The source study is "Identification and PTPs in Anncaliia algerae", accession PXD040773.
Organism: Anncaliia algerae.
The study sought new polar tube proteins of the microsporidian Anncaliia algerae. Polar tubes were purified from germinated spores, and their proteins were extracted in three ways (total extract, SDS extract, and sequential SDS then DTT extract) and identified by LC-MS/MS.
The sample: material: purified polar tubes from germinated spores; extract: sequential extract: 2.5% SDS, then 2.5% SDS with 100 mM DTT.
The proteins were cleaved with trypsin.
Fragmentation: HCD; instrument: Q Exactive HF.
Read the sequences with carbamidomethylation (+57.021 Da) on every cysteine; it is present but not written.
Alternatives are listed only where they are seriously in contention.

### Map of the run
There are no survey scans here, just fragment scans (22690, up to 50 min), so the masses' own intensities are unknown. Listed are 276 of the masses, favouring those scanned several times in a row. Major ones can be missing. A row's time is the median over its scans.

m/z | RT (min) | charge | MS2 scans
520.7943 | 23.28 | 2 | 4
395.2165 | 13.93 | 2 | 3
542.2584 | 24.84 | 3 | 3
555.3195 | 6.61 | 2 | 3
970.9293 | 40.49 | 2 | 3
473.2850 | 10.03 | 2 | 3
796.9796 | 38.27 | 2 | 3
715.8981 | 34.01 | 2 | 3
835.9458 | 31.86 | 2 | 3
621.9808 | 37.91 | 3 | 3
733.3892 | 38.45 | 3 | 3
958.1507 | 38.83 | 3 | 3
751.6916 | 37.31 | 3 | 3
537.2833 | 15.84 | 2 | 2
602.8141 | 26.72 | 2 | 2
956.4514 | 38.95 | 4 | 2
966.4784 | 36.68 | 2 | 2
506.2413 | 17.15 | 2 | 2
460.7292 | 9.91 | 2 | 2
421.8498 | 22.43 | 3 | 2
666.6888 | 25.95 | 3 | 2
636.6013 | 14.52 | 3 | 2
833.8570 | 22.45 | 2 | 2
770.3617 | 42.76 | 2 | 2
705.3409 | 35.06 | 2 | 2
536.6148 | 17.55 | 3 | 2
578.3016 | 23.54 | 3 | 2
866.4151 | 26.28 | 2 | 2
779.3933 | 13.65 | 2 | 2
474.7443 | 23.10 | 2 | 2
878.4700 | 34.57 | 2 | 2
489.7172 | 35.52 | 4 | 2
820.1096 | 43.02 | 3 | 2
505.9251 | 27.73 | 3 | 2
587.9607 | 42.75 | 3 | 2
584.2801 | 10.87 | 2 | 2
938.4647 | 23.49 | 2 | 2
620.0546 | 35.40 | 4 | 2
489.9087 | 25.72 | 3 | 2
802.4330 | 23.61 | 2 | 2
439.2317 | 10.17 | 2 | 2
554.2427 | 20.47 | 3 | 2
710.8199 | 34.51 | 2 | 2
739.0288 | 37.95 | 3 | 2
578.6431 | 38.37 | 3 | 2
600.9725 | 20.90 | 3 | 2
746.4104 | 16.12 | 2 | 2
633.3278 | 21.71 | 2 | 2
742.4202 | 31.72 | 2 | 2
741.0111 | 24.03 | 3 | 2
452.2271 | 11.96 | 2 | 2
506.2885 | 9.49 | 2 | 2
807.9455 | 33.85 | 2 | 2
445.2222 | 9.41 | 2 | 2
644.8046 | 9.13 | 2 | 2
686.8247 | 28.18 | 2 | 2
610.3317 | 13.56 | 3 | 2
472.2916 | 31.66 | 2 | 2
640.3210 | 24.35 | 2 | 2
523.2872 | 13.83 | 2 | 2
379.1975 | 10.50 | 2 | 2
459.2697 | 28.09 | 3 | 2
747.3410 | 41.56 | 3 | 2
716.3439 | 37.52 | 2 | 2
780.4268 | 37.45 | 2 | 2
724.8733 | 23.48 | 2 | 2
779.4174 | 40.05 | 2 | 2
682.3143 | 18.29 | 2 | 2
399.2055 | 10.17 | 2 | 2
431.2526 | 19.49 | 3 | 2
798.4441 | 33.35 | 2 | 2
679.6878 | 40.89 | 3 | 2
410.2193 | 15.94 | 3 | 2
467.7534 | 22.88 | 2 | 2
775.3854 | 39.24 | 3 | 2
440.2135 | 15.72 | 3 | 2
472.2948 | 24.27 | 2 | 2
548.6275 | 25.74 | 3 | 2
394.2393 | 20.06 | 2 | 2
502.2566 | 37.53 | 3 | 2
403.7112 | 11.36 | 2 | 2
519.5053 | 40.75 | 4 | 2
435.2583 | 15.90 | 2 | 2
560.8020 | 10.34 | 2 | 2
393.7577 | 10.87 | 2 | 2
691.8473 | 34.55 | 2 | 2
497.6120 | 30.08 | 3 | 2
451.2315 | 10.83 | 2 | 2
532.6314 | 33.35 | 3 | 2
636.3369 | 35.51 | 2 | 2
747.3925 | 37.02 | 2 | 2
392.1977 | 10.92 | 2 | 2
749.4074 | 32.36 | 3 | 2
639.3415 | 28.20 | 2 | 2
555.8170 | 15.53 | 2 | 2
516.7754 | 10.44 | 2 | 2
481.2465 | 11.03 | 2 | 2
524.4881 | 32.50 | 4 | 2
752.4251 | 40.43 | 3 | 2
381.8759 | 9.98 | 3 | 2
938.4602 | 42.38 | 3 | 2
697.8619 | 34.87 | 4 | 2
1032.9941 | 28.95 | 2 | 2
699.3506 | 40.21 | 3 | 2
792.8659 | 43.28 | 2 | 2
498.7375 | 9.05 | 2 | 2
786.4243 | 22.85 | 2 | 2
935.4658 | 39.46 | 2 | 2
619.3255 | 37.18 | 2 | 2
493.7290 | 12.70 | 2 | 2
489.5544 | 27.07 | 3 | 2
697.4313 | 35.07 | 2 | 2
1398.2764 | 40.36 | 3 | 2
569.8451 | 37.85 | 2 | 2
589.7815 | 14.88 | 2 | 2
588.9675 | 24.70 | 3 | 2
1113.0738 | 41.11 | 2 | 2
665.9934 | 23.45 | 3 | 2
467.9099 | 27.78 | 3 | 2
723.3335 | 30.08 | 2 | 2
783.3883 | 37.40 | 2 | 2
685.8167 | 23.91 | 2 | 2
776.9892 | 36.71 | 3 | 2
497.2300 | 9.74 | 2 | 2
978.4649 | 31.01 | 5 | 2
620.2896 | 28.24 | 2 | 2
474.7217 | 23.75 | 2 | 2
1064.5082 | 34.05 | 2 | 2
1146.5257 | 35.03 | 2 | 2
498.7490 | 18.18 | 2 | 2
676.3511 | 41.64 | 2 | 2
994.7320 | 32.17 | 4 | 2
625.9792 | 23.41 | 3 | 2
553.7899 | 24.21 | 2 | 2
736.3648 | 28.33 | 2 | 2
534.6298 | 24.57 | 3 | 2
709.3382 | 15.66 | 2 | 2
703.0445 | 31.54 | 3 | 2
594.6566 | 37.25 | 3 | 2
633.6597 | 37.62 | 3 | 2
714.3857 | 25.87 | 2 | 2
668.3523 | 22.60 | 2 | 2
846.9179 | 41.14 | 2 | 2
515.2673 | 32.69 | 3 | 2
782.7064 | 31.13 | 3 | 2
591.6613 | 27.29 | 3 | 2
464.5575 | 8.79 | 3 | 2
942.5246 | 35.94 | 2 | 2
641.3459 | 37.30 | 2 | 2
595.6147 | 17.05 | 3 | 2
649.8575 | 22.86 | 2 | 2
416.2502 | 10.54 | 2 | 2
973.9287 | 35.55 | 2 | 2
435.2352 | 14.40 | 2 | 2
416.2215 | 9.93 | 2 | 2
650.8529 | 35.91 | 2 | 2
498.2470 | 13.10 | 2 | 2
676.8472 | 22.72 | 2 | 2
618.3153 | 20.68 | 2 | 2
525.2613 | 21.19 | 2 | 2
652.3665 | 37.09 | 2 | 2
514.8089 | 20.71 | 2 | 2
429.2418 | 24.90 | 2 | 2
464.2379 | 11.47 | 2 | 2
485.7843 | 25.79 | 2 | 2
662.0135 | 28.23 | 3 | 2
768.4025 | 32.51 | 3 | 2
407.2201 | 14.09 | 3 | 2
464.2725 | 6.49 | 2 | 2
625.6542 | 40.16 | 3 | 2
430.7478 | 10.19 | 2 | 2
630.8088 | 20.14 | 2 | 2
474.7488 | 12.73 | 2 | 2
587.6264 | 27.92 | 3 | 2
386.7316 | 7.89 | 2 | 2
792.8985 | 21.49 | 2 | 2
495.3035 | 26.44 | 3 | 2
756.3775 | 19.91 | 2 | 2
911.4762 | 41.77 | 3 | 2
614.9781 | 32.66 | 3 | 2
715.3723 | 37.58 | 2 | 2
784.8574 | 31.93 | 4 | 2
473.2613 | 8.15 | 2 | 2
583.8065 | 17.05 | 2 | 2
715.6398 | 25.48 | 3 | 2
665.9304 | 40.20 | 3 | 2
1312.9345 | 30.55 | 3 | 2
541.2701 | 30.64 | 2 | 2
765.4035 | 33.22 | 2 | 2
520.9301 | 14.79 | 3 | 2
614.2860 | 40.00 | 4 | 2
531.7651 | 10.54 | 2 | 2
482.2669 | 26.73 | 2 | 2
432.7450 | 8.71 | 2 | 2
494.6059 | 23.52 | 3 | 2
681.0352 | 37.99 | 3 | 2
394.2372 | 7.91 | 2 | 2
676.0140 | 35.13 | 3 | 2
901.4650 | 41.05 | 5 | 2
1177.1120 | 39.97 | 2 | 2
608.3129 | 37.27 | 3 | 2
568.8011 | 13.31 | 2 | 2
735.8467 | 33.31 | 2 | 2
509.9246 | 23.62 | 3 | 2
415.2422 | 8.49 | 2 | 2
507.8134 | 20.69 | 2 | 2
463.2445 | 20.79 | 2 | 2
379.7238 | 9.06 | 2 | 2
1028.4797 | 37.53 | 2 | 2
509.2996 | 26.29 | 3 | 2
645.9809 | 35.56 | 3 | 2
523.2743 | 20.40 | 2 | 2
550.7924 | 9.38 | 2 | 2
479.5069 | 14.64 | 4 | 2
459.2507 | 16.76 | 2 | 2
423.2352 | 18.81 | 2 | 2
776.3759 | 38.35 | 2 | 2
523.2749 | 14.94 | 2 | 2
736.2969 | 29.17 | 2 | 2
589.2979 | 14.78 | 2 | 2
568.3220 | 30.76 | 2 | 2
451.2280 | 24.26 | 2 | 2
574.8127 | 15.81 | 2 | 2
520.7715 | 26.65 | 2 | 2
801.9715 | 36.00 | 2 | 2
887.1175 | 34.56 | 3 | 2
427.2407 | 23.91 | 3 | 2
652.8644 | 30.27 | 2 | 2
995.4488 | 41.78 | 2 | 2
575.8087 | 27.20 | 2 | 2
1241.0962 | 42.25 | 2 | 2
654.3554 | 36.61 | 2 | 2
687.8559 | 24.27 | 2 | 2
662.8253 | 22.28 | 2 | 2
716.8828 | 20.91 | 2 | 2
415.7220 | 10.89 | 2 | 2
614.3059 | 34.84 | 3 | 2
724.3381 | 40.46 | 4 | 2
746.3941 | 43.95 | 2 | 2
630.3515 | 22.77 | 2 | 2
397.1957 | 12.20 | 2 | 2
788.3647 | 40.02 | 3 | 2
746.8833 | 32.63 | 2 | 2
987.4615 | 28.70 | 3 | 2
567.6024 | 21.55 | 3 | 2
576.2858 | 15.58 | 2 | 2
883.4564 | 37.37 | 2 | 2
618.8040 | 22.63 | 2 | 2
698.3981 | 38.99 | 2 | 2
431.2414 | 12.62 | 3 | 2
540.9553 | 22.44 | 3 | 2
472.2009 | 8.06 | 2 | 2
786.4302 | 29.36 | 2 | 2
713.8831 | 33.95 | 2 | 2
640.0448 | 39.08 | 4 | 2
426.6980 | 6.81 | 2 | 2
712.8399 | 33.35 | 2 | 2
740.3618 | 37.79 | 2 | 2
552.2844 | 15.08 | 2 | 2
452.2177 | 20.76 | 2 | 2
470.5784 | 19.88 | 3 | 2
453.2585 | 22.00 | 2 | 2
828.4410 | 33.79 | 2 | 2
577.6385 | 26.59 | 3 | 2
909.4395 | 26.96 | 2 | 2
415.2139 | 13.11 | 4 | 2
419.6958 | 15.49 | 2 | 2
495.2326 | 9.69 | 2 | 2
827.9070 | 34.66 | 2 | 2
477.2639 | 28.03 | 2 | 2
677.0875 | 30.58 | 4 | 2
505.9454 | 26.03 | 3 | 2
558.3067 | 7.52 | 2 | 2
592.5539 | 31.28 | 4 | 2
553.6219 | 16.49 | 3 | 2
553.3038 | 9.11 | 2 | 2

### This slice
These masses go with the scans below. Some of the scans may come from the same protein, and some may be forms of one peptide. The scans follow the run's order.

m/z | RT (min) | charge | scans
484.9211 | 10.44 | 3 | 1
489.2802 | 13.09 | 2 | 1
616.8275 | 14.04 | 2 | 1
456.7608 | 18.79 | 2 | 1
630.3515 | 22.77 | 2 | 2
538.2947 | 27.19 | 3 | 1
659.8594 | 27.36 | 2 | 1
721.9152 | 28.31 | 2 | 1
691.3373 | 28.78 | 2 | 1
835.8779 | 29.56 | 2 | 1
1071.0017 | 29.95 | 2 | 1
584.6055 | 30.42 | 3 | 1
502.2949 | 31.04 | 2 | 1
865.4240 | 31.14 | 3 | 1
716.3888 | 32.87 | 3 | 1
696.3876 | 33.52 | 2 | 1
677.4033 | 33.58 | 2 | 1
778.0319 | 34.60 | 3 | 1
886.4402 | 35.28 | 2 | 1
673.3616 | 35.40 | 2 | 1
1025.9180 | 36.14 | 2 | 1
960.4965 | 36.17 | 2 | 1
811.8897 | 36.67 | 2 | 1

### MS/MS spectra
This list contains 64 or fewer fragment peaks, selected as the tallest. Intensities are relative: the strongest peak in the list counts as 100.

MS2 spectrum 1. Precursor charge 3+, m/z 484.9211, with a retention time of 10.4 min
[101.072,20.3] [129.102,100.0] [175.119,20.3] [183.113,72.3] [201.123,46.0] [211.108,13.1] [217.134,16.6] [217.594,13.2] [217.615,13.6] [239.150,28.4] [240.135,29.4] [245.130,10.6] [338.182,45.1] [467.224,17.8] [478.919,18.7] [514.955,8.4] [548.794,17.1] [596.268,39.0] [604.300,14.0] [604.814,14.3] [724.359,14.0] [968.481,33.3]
Peak annotations:
175.119: y1 +R
338.182: y2 +Y
467.224: y3 +E
596.268: y4 +E
724.359: y5 +K
968.481: y7 +PF
548.794: y8^2 +K
211.108: b2-H2O
201.123: a2
478.919: p-H2O^3
217.134: int PF-CO
245.130: int PF
101.072: imm(Q)
Peptide: EVQKPFKEEYR
Confidence in the match: confident
Protein: Glycoside hydrolase family 19 catalytic domain-containing protein (H312_03193, A0A059EWJ5)

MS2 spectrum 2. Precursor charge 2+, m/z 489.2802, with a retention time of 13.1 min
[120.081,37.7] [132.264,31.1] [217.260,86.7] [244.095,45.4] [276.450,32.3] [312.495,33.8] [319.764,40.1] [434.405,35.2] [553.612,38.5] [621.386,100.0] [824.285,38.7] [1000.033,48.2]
Peak annotations:
621.386: y5
244.095: b2 +NE
Peptide: NEIPIVHR
Confidence in the match: probable
Protein: Signal peptidase complex catalytic subunit SEC11 (H312_01039, A0A059F3N4)

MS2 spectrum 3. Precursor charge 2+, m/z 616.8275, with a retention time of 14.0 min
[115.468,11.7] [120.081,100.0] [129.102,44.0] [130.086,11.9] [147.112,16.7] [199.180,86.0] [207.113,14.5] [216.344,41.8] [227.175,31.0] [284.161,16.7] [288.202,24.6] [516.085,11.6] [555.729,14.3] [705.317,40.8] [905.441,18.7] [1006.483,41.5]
Peak annotations:
147.112: y1 +K
705.317: y6
905.441: y8 +SI
1006.483: y9 +T
227.175: b2 +IL
129.102: y1-H2O
130.086: y1-NH3
199.180: a2
Peptide: ILTSISNNQDK
Confidence in the match: probable
Protein: CCT-eta (H312_02070, A0A059F060)

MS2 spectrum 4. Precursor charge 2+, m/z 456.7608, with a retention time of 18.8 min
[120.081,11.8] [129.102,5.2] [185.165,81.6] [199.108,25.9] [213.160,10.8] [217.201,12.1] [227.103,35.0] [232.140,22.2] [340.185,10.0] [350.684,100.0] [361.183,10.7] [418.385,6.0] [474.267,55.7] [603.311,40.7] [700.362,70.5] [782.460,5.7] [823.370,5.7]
Peak annotations:
232.140: y2 +GR
361.183: y3 +E
474.267: y4 +L
603.311: y5 +E
700.362: y6 +P
350.684: y6^2
213.160: b2 +VI
185.165: a2
199.108: int PE-CO
227.103: int PE
340.185: int IPE
Peptide: VIPELEGR
Confidence in the match: confident
Protein: Glyceraldehyde-3-phosphate dehydrogenase (H312_01383, A0A059F1L6)

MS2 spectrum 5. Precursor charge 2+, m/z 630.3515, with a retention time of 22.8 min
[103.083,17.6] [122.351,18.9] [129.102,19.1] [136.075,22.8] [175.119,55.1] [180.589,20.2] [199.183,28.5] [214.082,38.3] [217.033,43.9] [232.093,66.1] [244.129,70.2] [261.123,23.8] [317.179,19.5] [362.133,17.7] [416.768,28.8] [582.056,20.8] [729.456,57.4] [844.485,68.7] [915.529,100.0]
Peak annotations:
175.119: y1 +R
729.456: y6
844.485: y7 +D
915.529: y8 +A
232.093: b3 +SGS
214.082: b3-H2O
Peptide: SGSLADTQIIVR
Confidence in the match: probable
Protein: proteasome endopeptidase complex (H312_01905, A0A059F0R0)

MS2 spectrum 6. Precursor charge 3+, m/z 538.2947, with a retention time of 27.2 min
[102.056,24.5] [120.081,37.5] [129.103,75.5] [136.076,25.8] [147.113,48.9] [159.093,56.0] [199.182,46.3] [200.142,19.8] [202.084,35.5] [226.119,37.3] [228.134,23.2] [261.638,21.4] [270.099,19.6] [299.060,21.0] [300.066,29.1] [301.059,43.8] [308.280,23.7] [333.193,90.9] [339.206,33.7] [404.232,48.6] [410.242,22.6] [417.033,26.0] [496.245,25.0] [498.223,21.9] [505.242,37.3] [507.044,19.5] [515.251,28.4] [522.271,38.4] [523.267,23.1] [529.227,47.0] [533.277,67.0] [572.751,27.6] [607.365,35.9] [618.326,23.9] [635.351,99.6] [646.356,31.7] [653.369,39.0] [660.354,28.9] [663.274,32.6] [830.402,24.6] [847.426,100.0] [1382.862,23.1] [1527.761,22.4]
Peak annotations:
147.113: y1 +K
333.193: y2 +W
404.232: y3 +A
533.277: y4 +E
646.356: y5 +I
847.426: y7 +SN
653.369: b6
129.103: y1-H2O
515.251: y4-H2O
830.402: y7-NH3
522.271: b5-H2O
261.638: b5-H2O^2
635.351: b6-H2O
102.056: a1
202.084: int SN
226.119: int PQ
228.134: int NI
339.206: int PQL
159.093: imm(W)
Peptide: EGKPQLLSNIEAWK
Confidence in the match: confident
Protein: CCT-eta (H312_02070, A0A059F060)

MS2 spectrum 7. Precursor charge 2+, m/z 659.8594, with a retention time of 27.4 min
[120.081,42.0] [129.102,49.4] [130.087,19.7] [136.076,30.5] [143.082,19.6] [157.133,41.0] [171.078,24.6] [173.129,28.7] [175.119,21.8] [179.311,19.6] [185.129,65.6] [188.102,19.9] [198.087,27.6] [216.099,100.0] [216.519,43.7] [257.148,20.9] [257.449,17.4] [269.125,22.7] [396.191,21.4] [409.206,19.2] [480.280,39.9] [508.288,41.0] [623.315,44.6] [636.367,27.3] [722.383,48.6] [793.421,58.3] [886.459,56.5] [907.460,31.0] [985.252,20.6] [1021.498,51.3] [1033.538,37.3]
Peak annotations:
175.119: y1 +R
508.288: y4 +LGY
623.315: y5 +D
722.383: y6 +V
793.421: y7 +A
907.460: y8 +N
1021.498: y9 +N
185.129: b2 +LA
157.133: a2
136.076: imm(Y)
Peptide: LALNNAVDLGYR
Confidence in the match: confident
Protein: NADP-dependent oxidoreductase domain-containing protein (H312_02683, A0A059EY04)

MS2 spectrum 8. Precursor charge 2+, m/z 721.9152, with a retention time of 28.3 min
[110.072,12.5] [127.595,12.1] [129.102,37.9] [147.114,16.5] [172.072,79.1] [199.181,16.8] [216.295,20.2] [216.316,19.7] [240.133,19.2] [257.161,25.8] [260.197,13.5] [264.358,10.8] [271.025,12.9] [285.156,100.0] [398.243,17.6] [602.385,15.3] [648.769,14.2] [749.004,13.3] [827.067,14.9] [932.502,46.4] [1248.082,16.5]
Peak annotations:
147.114: y1 +K
260.197: y2 +L
602.385: y6
932.502: y9 +TND
172.072: b2 +GN
285.156: b3 +I
398.243: b4 +L
129.102: y1-H2O
257.161: a3
Peptide: GNILITNDGATILK
Confidence in the match: confident
Protein: CCT-eta (H312_02070, A0A059F060)

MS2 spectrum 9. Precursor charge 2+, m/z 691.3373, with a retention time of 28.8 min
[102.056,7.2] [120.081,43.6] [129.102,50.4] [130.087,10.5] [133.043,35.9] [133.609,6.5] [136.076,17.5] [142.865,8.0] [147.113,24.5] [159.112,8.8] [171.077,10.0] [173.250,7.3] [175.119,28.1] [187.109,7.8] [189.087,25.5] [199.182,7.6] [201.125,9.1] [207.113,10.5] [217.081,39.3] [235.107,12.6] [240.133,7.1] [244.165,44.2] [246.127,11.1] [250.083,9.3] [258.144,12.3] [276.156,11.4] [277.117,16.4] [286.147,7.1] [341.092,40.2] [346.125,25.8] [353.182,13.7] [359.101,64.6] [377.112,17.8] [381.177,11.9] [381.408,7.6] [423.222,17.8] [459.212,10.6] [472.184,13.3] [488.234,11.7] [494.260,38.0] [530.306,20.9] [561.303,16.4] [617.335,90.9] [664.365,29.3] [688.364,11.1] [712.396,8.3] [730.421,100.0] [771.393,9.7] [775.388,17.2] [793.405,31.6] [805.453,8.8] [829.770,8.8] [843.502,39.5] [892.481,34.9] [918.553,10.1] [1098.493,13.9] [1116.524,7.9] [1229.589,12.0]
Peak annotations:
147.113: y1 +K
276.156: y2 +E
423.222: y3 +F
494.260: y4 +A
664.365: y6 +GI
793.405: y7 +E
892.481: y8 +V
217.081: b2 +ES
377.112: b3 +C
129.102: y1-H2O
130.087: y1-NH3
258.144: y2-H2O
775.388: y7-H2O
359.101: b3-H2O
472.184: b4-H2O
102.056: a1
189.087: a2
120.081: imm(F)
133.043: imm(C(cam))
Peptide: ESCLVEGIAFEK
Confidence in the match: confident
Protein: CCT-eta (H312_02070, A0A059F060)

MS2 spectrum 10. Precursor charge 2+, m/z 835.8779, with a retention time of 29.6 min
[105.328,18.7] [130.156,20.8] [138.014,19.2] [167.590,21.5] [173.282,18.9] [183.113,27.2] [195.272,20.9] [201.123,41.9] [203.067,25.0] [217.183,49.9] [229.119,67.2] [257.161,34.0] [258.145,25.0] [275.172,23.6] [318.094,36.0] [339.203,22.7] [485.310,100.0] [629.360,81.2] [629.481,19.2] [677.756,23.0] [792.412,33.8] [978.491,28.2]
Peak annotations:
275.172: y2 +QK
485.310: y4 +PL
629.360: y6 +GS
978.491: y9 +DAY
229.119: b2 +LD
257.161: y2-H2O
258.145: y2-NH3
201.123: a2
203.067: int DS
318.094: int DSD
339.203: int PLQ
Peptide: LDSDDFDAYGSPLQK
Confidence in the match: probable
Protein: Uncharacterized protein (H312_01670, A0A059F1B0)

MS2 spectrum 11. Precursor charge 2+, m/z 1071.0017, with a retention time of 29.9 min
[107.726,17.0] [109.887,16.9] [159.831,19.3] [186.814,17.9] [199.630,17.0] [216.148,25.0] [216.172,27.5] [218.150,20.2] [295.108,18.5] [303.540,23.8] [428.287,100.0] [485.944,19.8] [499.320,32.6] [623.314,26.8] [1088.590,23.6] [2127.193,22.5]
Peak annotations:
218.150: y2 +AK
428.287: y4 +PL
499.320: y5 +A
1088.590: y10
Peptide: GESIFSNASCTTNCLAPLAK
Confidence in the match: possible
Protein: Glyceraldehyde-3-phosphate dehydrogenase (H312_01383, A0A059F1L6), if the peptide is right

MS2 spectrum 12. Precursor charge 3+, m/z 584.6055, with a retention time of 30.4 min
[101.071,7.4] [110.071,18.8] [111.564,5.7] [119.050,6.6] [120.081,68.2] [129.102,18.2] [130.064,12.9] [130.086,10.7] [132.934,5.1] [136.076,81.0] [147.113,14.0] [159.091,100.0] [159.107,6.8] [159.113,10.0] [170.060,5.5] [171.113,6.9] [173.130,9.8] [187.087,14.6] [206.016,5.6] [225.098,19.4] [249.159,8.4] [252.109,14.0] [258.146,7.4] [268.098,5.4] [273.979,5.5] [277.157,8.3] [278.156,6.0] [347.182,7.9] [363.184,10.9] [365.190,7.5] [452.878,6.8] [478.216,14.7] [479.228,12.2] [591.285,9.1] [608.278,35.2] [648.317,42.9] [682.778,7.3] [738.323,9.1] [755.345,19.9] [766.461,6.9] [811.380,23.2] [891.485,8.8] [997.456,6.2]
Peak annotations:
147.113: y1 +K
363.184: y3 +SE
478.216: y4 +D
648.317: y6 +GI
811.380: y7 +Y
997.456: y8 +W
252.109: b2 +HN
365.190: b3 +L
479.228: b4 +N
608.278: b5 +E
755.345: b6 +F
129.102: y1-H2O
130.086: y1-NH3
258.146: y2-H2O
347.182: b3-H2O
738.323: b6-NH3
171.113: int GI
110.071: imm(H)
120.081: imm(F)
136.076: imm(Y)
159.091: imm(W)
Peptide: HNLNEFWYGIDSEK
Confidence in the match: confident
Protein: CCT-eta (H312_02070, A0A059F060)

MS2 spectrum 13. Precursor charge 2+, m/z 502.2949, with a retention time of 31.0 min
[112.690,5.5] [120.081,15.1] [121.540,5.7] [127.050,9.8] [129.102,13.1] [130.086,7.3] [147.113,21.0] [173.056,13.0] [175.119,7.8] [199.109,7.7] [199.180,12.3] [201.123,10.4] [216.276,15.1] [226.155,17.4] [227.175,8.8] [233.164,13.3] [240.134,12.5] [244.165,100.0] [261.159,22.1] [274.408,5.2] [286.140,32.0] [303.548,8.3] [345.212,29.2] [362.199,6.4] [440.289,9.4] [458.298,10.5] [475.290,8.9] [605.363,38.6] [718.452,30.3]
Peak annotations:
147.113: y1 +K
244.165: y2 +P
345.212: y3 +T
458.298: y4 +L
605.363: y5 +F
718.452: y6 +L
173.056: b2 +GD
286.140: b3 +I
129.102: y1-H2O
130.086: y1-NH3
226.155: y2-H2O
440.289: y4-H2O
199.109: int TP
199.180: int IL-CO
227.175: int IL
233.164: int LF-CO
261.159: int LF
475.290: int LFLT
120.081: imm(F)
Peptide: GDILFLTPK
Confidence in the match: confident
Protein: Signal peptidase complex catalytic subunit SEC11 (H312_01039, A0A059F3N4)

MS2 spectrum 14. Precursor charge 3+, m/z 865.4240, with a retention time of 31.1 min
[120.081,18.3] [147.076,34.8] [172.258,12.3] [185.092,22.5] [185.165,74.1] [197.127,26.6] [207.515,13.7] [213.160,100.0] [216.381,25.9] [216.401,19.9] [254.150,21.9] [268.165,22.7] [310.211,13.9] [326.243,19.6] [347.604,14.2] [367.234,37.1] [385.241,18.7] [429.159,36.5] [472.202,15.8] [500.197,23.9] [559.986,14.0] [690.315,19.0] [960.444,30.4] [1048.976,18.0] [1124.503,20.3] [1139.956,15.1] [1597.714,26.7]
Peak annotations:
690.315: y5
960.444: y8 +GVN
1048.976: y18^2
213.160: b2 +VI
326.243: b3 +I
147.076: y2-NH3^2
185.165: a2
185.092: int PS
429.159: int PSED
500.197: int PSEDA
120.081: imm(F)
Peptide: VIITAPSEDAPMFVYGVNHENYK
Confidence in the match: possible
Protein: Glyceraldehyde-3-phosphate dehydrogenase (H312_01383, A0A059F1L6), if the peptide is right

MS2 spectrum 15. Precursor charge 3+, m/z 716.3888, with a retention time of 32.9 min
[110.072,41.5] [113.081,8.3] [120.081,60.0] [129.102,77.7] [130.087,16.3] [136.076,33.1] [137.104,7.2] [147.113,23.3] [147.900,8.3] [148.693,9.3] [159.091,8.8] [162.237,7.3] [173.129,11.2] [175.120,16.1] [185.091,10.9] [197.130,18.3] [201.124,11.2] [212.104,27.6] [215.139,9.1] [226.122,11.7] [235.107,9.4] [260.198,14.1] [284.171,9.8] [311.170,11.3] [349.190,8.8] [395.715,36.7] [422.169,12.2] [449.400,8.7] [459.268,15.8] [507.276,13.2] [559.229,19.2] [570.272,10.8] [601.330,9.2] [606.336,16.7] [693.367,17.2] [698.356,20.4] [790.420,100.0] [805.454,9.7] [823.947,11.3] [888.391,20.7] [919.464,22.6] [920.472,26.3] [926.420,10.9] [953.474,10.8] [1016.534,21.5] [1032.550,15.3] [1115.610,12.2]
Peak annotations:
175.120: y1 +R
459.268: y4 +GLN
606.336: y5 +F
693.367: y6 +S
790.420: y7 +P
395.715: y7^2
919.464: y8 +E
1032.550: y9 +I
1016.534: b9
1115.610: b10 +V
311.170: int PNV
120.081: imm(F)
920.472: y8 isotope
Peptide: VKLESFTPNVIEPSFGLNR
Confidence in the match: confident
Protein: glycine--tRNA ligase (H312_02793, A0A059EYK8)

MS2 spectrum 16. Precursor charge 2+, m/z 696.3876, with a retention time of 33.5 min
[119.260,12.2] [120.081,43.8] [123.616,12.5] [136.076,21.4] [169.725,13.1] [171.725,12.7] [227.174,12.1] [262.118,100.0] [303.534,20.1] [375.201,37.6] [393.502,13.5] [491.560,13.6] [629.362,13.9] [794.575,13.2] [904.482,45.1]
Peak annotations:
629.362: y6
904.482: y8 +FQ
262.118: b2 +FN
375.201: b3 +L
227.174: int LI
120.081: imm(F)
Peptide: FNLIFQTNIGPK
Confidence in the match: probable
Protein: glycine--tRNA ligase (H312_02793, A0A059EYK8)

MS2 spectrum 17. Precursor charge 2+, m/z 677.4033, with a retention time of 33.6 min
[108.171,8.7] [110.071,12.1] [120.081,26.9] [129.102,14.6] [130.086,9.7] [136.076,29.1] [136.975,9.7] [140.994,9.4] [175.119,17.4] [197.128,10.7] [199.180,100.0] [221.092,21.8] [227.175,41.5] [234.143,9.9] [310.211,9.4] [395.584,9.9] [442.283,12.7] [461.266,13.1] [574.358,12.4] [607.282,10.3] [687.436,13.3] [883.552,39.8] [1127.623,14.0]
Peak annotations:
234.143: y2 +SK
461.266: y4 +NI
574.358: y5 +L
687.436: y6 +I
883.552: y8 +PV
442.283: y8^2
1127.623: y10 +ED
227.175: b2 +LL
129.102: y1-H2O
130.086: y1-NH3
199.180: a2
197.128: int PV
310.211: int PVI
Peptide: LLEDPVILNISK
Confidence in the match: confident
Protein: NADP-dependent oxidoreductase domain-containing protein (H312_02683, A0A059EY04)

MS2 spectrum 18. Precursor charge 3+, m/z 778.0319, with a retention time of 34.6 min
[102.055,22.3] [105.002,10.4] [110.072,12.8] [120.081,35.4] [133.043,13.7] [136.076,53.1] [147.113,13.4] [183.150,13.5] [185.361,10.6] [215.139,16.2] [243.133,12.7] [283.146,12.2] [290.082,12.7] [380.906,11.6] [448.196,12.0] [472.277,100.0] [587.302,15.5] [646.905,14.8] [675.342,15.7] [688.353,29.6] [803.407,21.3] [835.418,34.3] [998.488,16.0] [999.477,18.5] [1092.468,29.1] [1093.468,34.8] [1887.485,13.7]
Peak annotations:
147.113: y1 +K
472.277: y4 +PLD
587.302: y5 +D
688.353: y6 +T
835.418: y7 +F
998.488: y8 +Y
675.342: b5
803.407: b6 +Q
1092.468: b8 +CE
215.139: int EI-CO
243.133: int EI
290.082: int CE
102.055: imm(E)
120.081: imm(F)
133.043: imm(C(cam))
136.076: imm(Y)
1093.468: b8 isotope
Peptide: LREFEQCEIEYFTDPLDK
Confidence in the match: confident
Protein: glycine--tRNA ligase (H312_02793, A0A059EYK8)

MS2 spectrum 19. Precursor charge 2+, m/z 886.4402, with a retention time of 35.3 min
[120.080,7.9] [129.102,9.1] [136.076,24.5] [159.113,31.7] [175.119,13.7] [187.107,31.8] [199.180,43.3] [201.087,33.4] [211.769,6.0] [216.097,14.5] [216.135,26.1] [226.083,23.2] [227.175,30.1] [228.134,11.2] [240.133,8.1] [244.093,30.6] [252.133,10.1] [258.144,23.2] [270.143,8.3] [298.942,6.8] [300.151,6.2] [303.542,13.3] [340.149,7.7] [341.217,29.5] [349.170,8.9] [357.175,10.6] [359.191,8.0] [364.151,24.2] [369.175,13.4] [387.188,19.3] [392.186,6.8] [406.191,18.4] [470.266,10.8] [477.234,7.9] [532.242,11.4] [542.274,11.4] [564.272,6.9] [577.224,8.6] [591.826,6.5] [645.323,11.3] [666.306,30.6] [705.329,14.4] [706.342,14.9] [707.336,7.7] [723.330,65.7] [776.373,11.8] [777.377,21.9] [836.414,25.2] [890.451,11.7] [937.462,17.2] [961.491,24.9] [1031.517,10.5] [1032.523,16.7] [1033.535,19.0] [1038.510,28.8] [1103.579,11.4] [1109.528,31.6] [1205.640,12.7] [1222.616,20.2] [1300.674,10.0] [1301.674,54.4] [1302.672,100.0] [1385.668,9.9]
Peak annotations:
349.170: y3 +SDK
406.191: y4 +G
666.306: y6 +PY
723.330: y7 +G
836.414: y8 +L
937.462: y9 +T
1038.510: y10 +T
1109.528: y11 +A
1222.616: y12 +L
1385.668: y13 +Y
187.107: b2 +SV
258.144: b3 +A
387.188: b4 +E
129.102: y1-H2O
705.329: y7-H2O
240.133: b3-H2O
369.175: b4-H2O
532.242: b5-H2O
645.323: b6-H2O
1031.517: b10-H2O
159.113: a2
359.191: a4
364.151: int AEY
477.234: int AEYL
136.076: imm(Y)
Peptide: SVAEYLATTLGPYGSDK
Confidence in the match: confident
Protein: CCT-eta (H312_02070, A0A059F060)

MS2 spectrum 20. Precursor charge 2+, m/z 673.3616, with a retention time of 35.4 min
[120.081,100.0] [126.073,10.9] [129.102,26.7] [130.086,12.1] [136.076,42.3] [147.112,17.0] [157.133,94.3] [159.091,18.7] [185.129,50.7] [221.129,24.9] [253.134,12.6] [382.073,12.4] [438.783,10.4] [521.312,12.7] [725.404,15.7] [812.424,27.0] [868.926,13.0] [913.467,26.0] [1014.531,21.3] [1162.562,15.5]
Peak annotations:
147.112: y1 +K
521.312: y4 +NFL
725.404: y6 +GF
812.424: y7 +S
913.467: y8 +T
1014.531: y9 +T
185.129: b2 +AI
129.102: y1-H2O
130.086: y1-NH3
157.133: a2
120.081: imm(F)
Peptide: AIFTTSGFNFLK
Confidence in the match: confident
Protein: Glycoside hydrolase family 19 catalytic domain-containing protein (H312_03193, A0A059EWJ5)

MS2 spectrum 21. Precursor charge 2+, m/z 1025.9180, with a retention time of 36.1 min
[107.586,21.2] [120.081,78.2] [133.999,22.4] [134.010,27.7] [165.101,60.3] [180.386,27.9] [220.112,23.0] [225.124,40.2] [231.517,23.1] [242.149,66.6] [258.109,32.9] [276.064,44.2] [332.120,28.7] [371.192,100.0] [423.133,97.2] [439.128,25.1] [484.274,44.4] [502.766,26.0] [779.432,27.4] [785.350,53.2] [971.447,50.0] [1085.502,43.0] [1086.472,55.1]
Peak annotations:
785.350: y6
971.447: y8 +SV
1086.472: y9 +D
423.133: b3 +FCD
439.128: int CDY
120.081: imm(F)
Peptide: FCDYMTFDSVNGEFYR
Confidence in the match: probable
Protein: glycine--tRNA ligase (H312_02793, A0A059EYK8)

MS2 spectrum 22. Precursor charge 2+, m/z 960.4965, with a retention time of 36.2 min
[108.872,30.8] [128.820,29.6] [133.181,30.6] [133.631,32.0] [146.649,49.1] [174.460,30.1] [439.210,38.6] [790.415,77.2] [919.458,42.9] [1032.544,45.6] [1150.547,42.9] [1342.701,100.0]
Compared with scan 15, the neutral mass is about 227.17 Da lighter. The peaks in common include that scan's y7, y8 and y9.
Peak annotations:
790.415: y7
919.458: y8 +E
1032.544: y9 +I
1342.701: y12 +PNV
Peptide: LESFTPNVIEPSFGLNR
Confidence in the match: probable
Protein: glycine--tRNA ligase (H312_02793, A0A059EYK8)

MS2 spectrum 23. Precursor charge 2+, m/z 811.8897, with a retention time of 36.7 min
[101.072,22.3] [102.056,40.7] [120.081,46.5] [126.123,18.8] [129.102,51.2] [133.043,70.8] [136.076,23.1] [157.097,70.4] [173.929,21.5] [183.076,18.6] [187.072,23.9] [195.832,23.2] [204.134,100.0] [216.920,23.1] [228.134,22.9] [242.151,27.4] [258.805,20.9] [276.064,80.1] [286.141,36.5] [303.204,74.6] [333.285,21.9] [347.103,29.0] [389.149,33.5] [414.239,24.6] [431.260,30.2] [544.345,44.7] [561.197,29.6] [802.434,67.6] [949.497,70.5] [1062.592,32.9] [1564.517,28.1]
Peak annotations:
204.134: y2 +GK
303.204: y3 +V
431.260: y4 +Q
544.345: y5 +L
802.434: y7 +EE
949.497: y8 +F
1062.592: y9 +L
157.097: b2 +VG
286.141: b3 +E
561.197: b5 +CD
414.239: y4-NH3
129.102: a2
187.072: int GE
228.134: int QV
242.151: int LQ
276.064: int CD
347.103: int GEC
389.149: int CDL
101.072: imm(Q)
102.056: imm(E)
120.081: imm(F)
133.043: imm(C(cam))
Peptide: VGECDLFEELQVGK
Confidence in the match: confident
Protein: CCT-eta (H312_02070, A0A059F060)

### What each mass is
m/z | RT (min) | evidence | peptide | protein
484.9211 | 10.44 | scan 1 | EVQKPFKEEYR | Glycoside hydrolase family 19 catalytic domain-containing protein (A0A059EWJ5)
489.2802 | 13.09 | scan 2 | NEIPIVHR | Signal peptidase complex catalytic subunit SEC11 (A0A059F3N4)
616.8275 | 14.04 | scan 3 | ILTSISNNQDK | CCT-eta (A0A059F060)
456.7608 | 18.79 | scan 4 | VIPELEGR | Glyceraldehyde-3-phosphate dehydrogenase (A0A059F1L6)
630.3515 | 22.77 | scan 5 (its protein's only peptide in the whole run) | SGSLADTQIIVR | proteasome endopeptidase complex (A0A059F0R0) (rests on one peptide)
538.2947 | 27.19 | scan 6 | EGKPQLLSNIEAWK | CCT-eta (A0A059F060)
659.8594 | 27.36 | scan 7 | LALNNAVDLGYR | NADP-dependent oxidoreductase domain-containing protein (A0A059EY04)
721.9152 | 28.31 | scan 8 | GNILITNDGATILK | CCT-eta (A0A059F060)
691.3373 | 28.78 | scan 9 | ESCLVEGIAFEK | CCT-eta (A0A059F060)
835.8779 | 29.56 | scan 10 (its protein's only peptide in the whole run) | LDSDDFDAYGSPLQK | Uncharacterized protein (A0A059F1B0) (rests on one peptide)
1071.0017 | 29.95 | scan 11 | GESIFSNASCTTNCLAPLAK (uncertain) | Glyceraldehyde-3-phosphate dehydrogenase (A0A059F1L6), if the peptide is right
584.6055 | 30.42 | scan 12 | HNLNEFWYGIDSEK | CCT-eta (A0A059F060)
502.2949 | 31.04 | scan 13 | GDILFLTPK | Signal peptidase complex catalytic subunit SEC11 (A0A059F3N4)
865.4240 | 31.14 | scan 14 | VIITAPSEDAPMFVYGVNHENYK (uncertain) | Glyceraldehyde-3-phosphate dehydrogenase (A0A059F1L6), if the peptide is right
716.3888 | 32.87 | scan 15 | VKLESFTPNVIEPSFGLNR | glycine--tRNA ligase (A0A059EYK8)
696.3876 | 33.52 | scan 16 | FNLIFQTNIGPK | glycine--tRNA ligase (A0A059EYK8)
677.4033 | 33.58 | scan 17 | LLEDPVILNISK | NADP-dependent oxidoreductase domain-containing protein (A0A059EY04)
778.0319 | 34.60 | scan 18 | LREFEQCEIEYFTDPLDK | glycine--tRNA ligase (A0A059EYK8)
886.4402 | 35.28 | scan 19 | SVAEYLATTLGPYGSDK | CCT-eta (A0A059F060)
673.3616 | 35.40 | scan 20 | AIFTTSGFNFLK | Glycoside hydrolase family 19 catalytic domain-containing protein (A0A059EWJ5)
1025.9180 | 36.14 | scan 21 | FCDYMTFDSVNGEFYR | glycine--tRNA ligase (A0A059EYK8)
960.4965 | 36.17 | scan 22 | LESFTPNVIEPSFGLNR | glycine--tRNA ligase (A0A059EYK8)
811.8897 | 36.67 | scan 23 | VGECDLFEELQVGK | CCT-eta (A0A059F060)

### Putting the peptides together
- Scans 1 and 20: 2 peptides of Glycoside hydrolase family 19 catalytic domain-containing protein (H312_03193, A0A059EWJ5). These scans cover residues 163-174 and 261-271 of its 292 residues.
- Scans 2 and 13: 2 peptides of Signal peptidase complex catalytic subunit SEC11 (H312_01039, A0A059F3N4). These scans cover residues 68-76 and 91-98 of its 176 residues.
- Scans 3, 6, 8, 9, 12, 19 and 23: 7 peptides of CCT-eta (H312_02070, A0A059F060). These scans cover residues 12-42, 48-61, 72-82, 191-202, 323-336 and 448-461 of its 506 residues.
- Scans 7 and 17: 2 peptides of NADP-dependent oxidoreductase domain-containing protein (H312_02683, A0A059EY04). These scans cover residues 33-44 and 228-239 of its 308 residues.
- Scans 15, 16, 18, 21 and 22: 5 peptides of glycine--tRNA ligase (H312_02793, A0A059EYK8). These scans cover residues 84-99, 158-169, 218-235 and 415-433 of its 566 residues.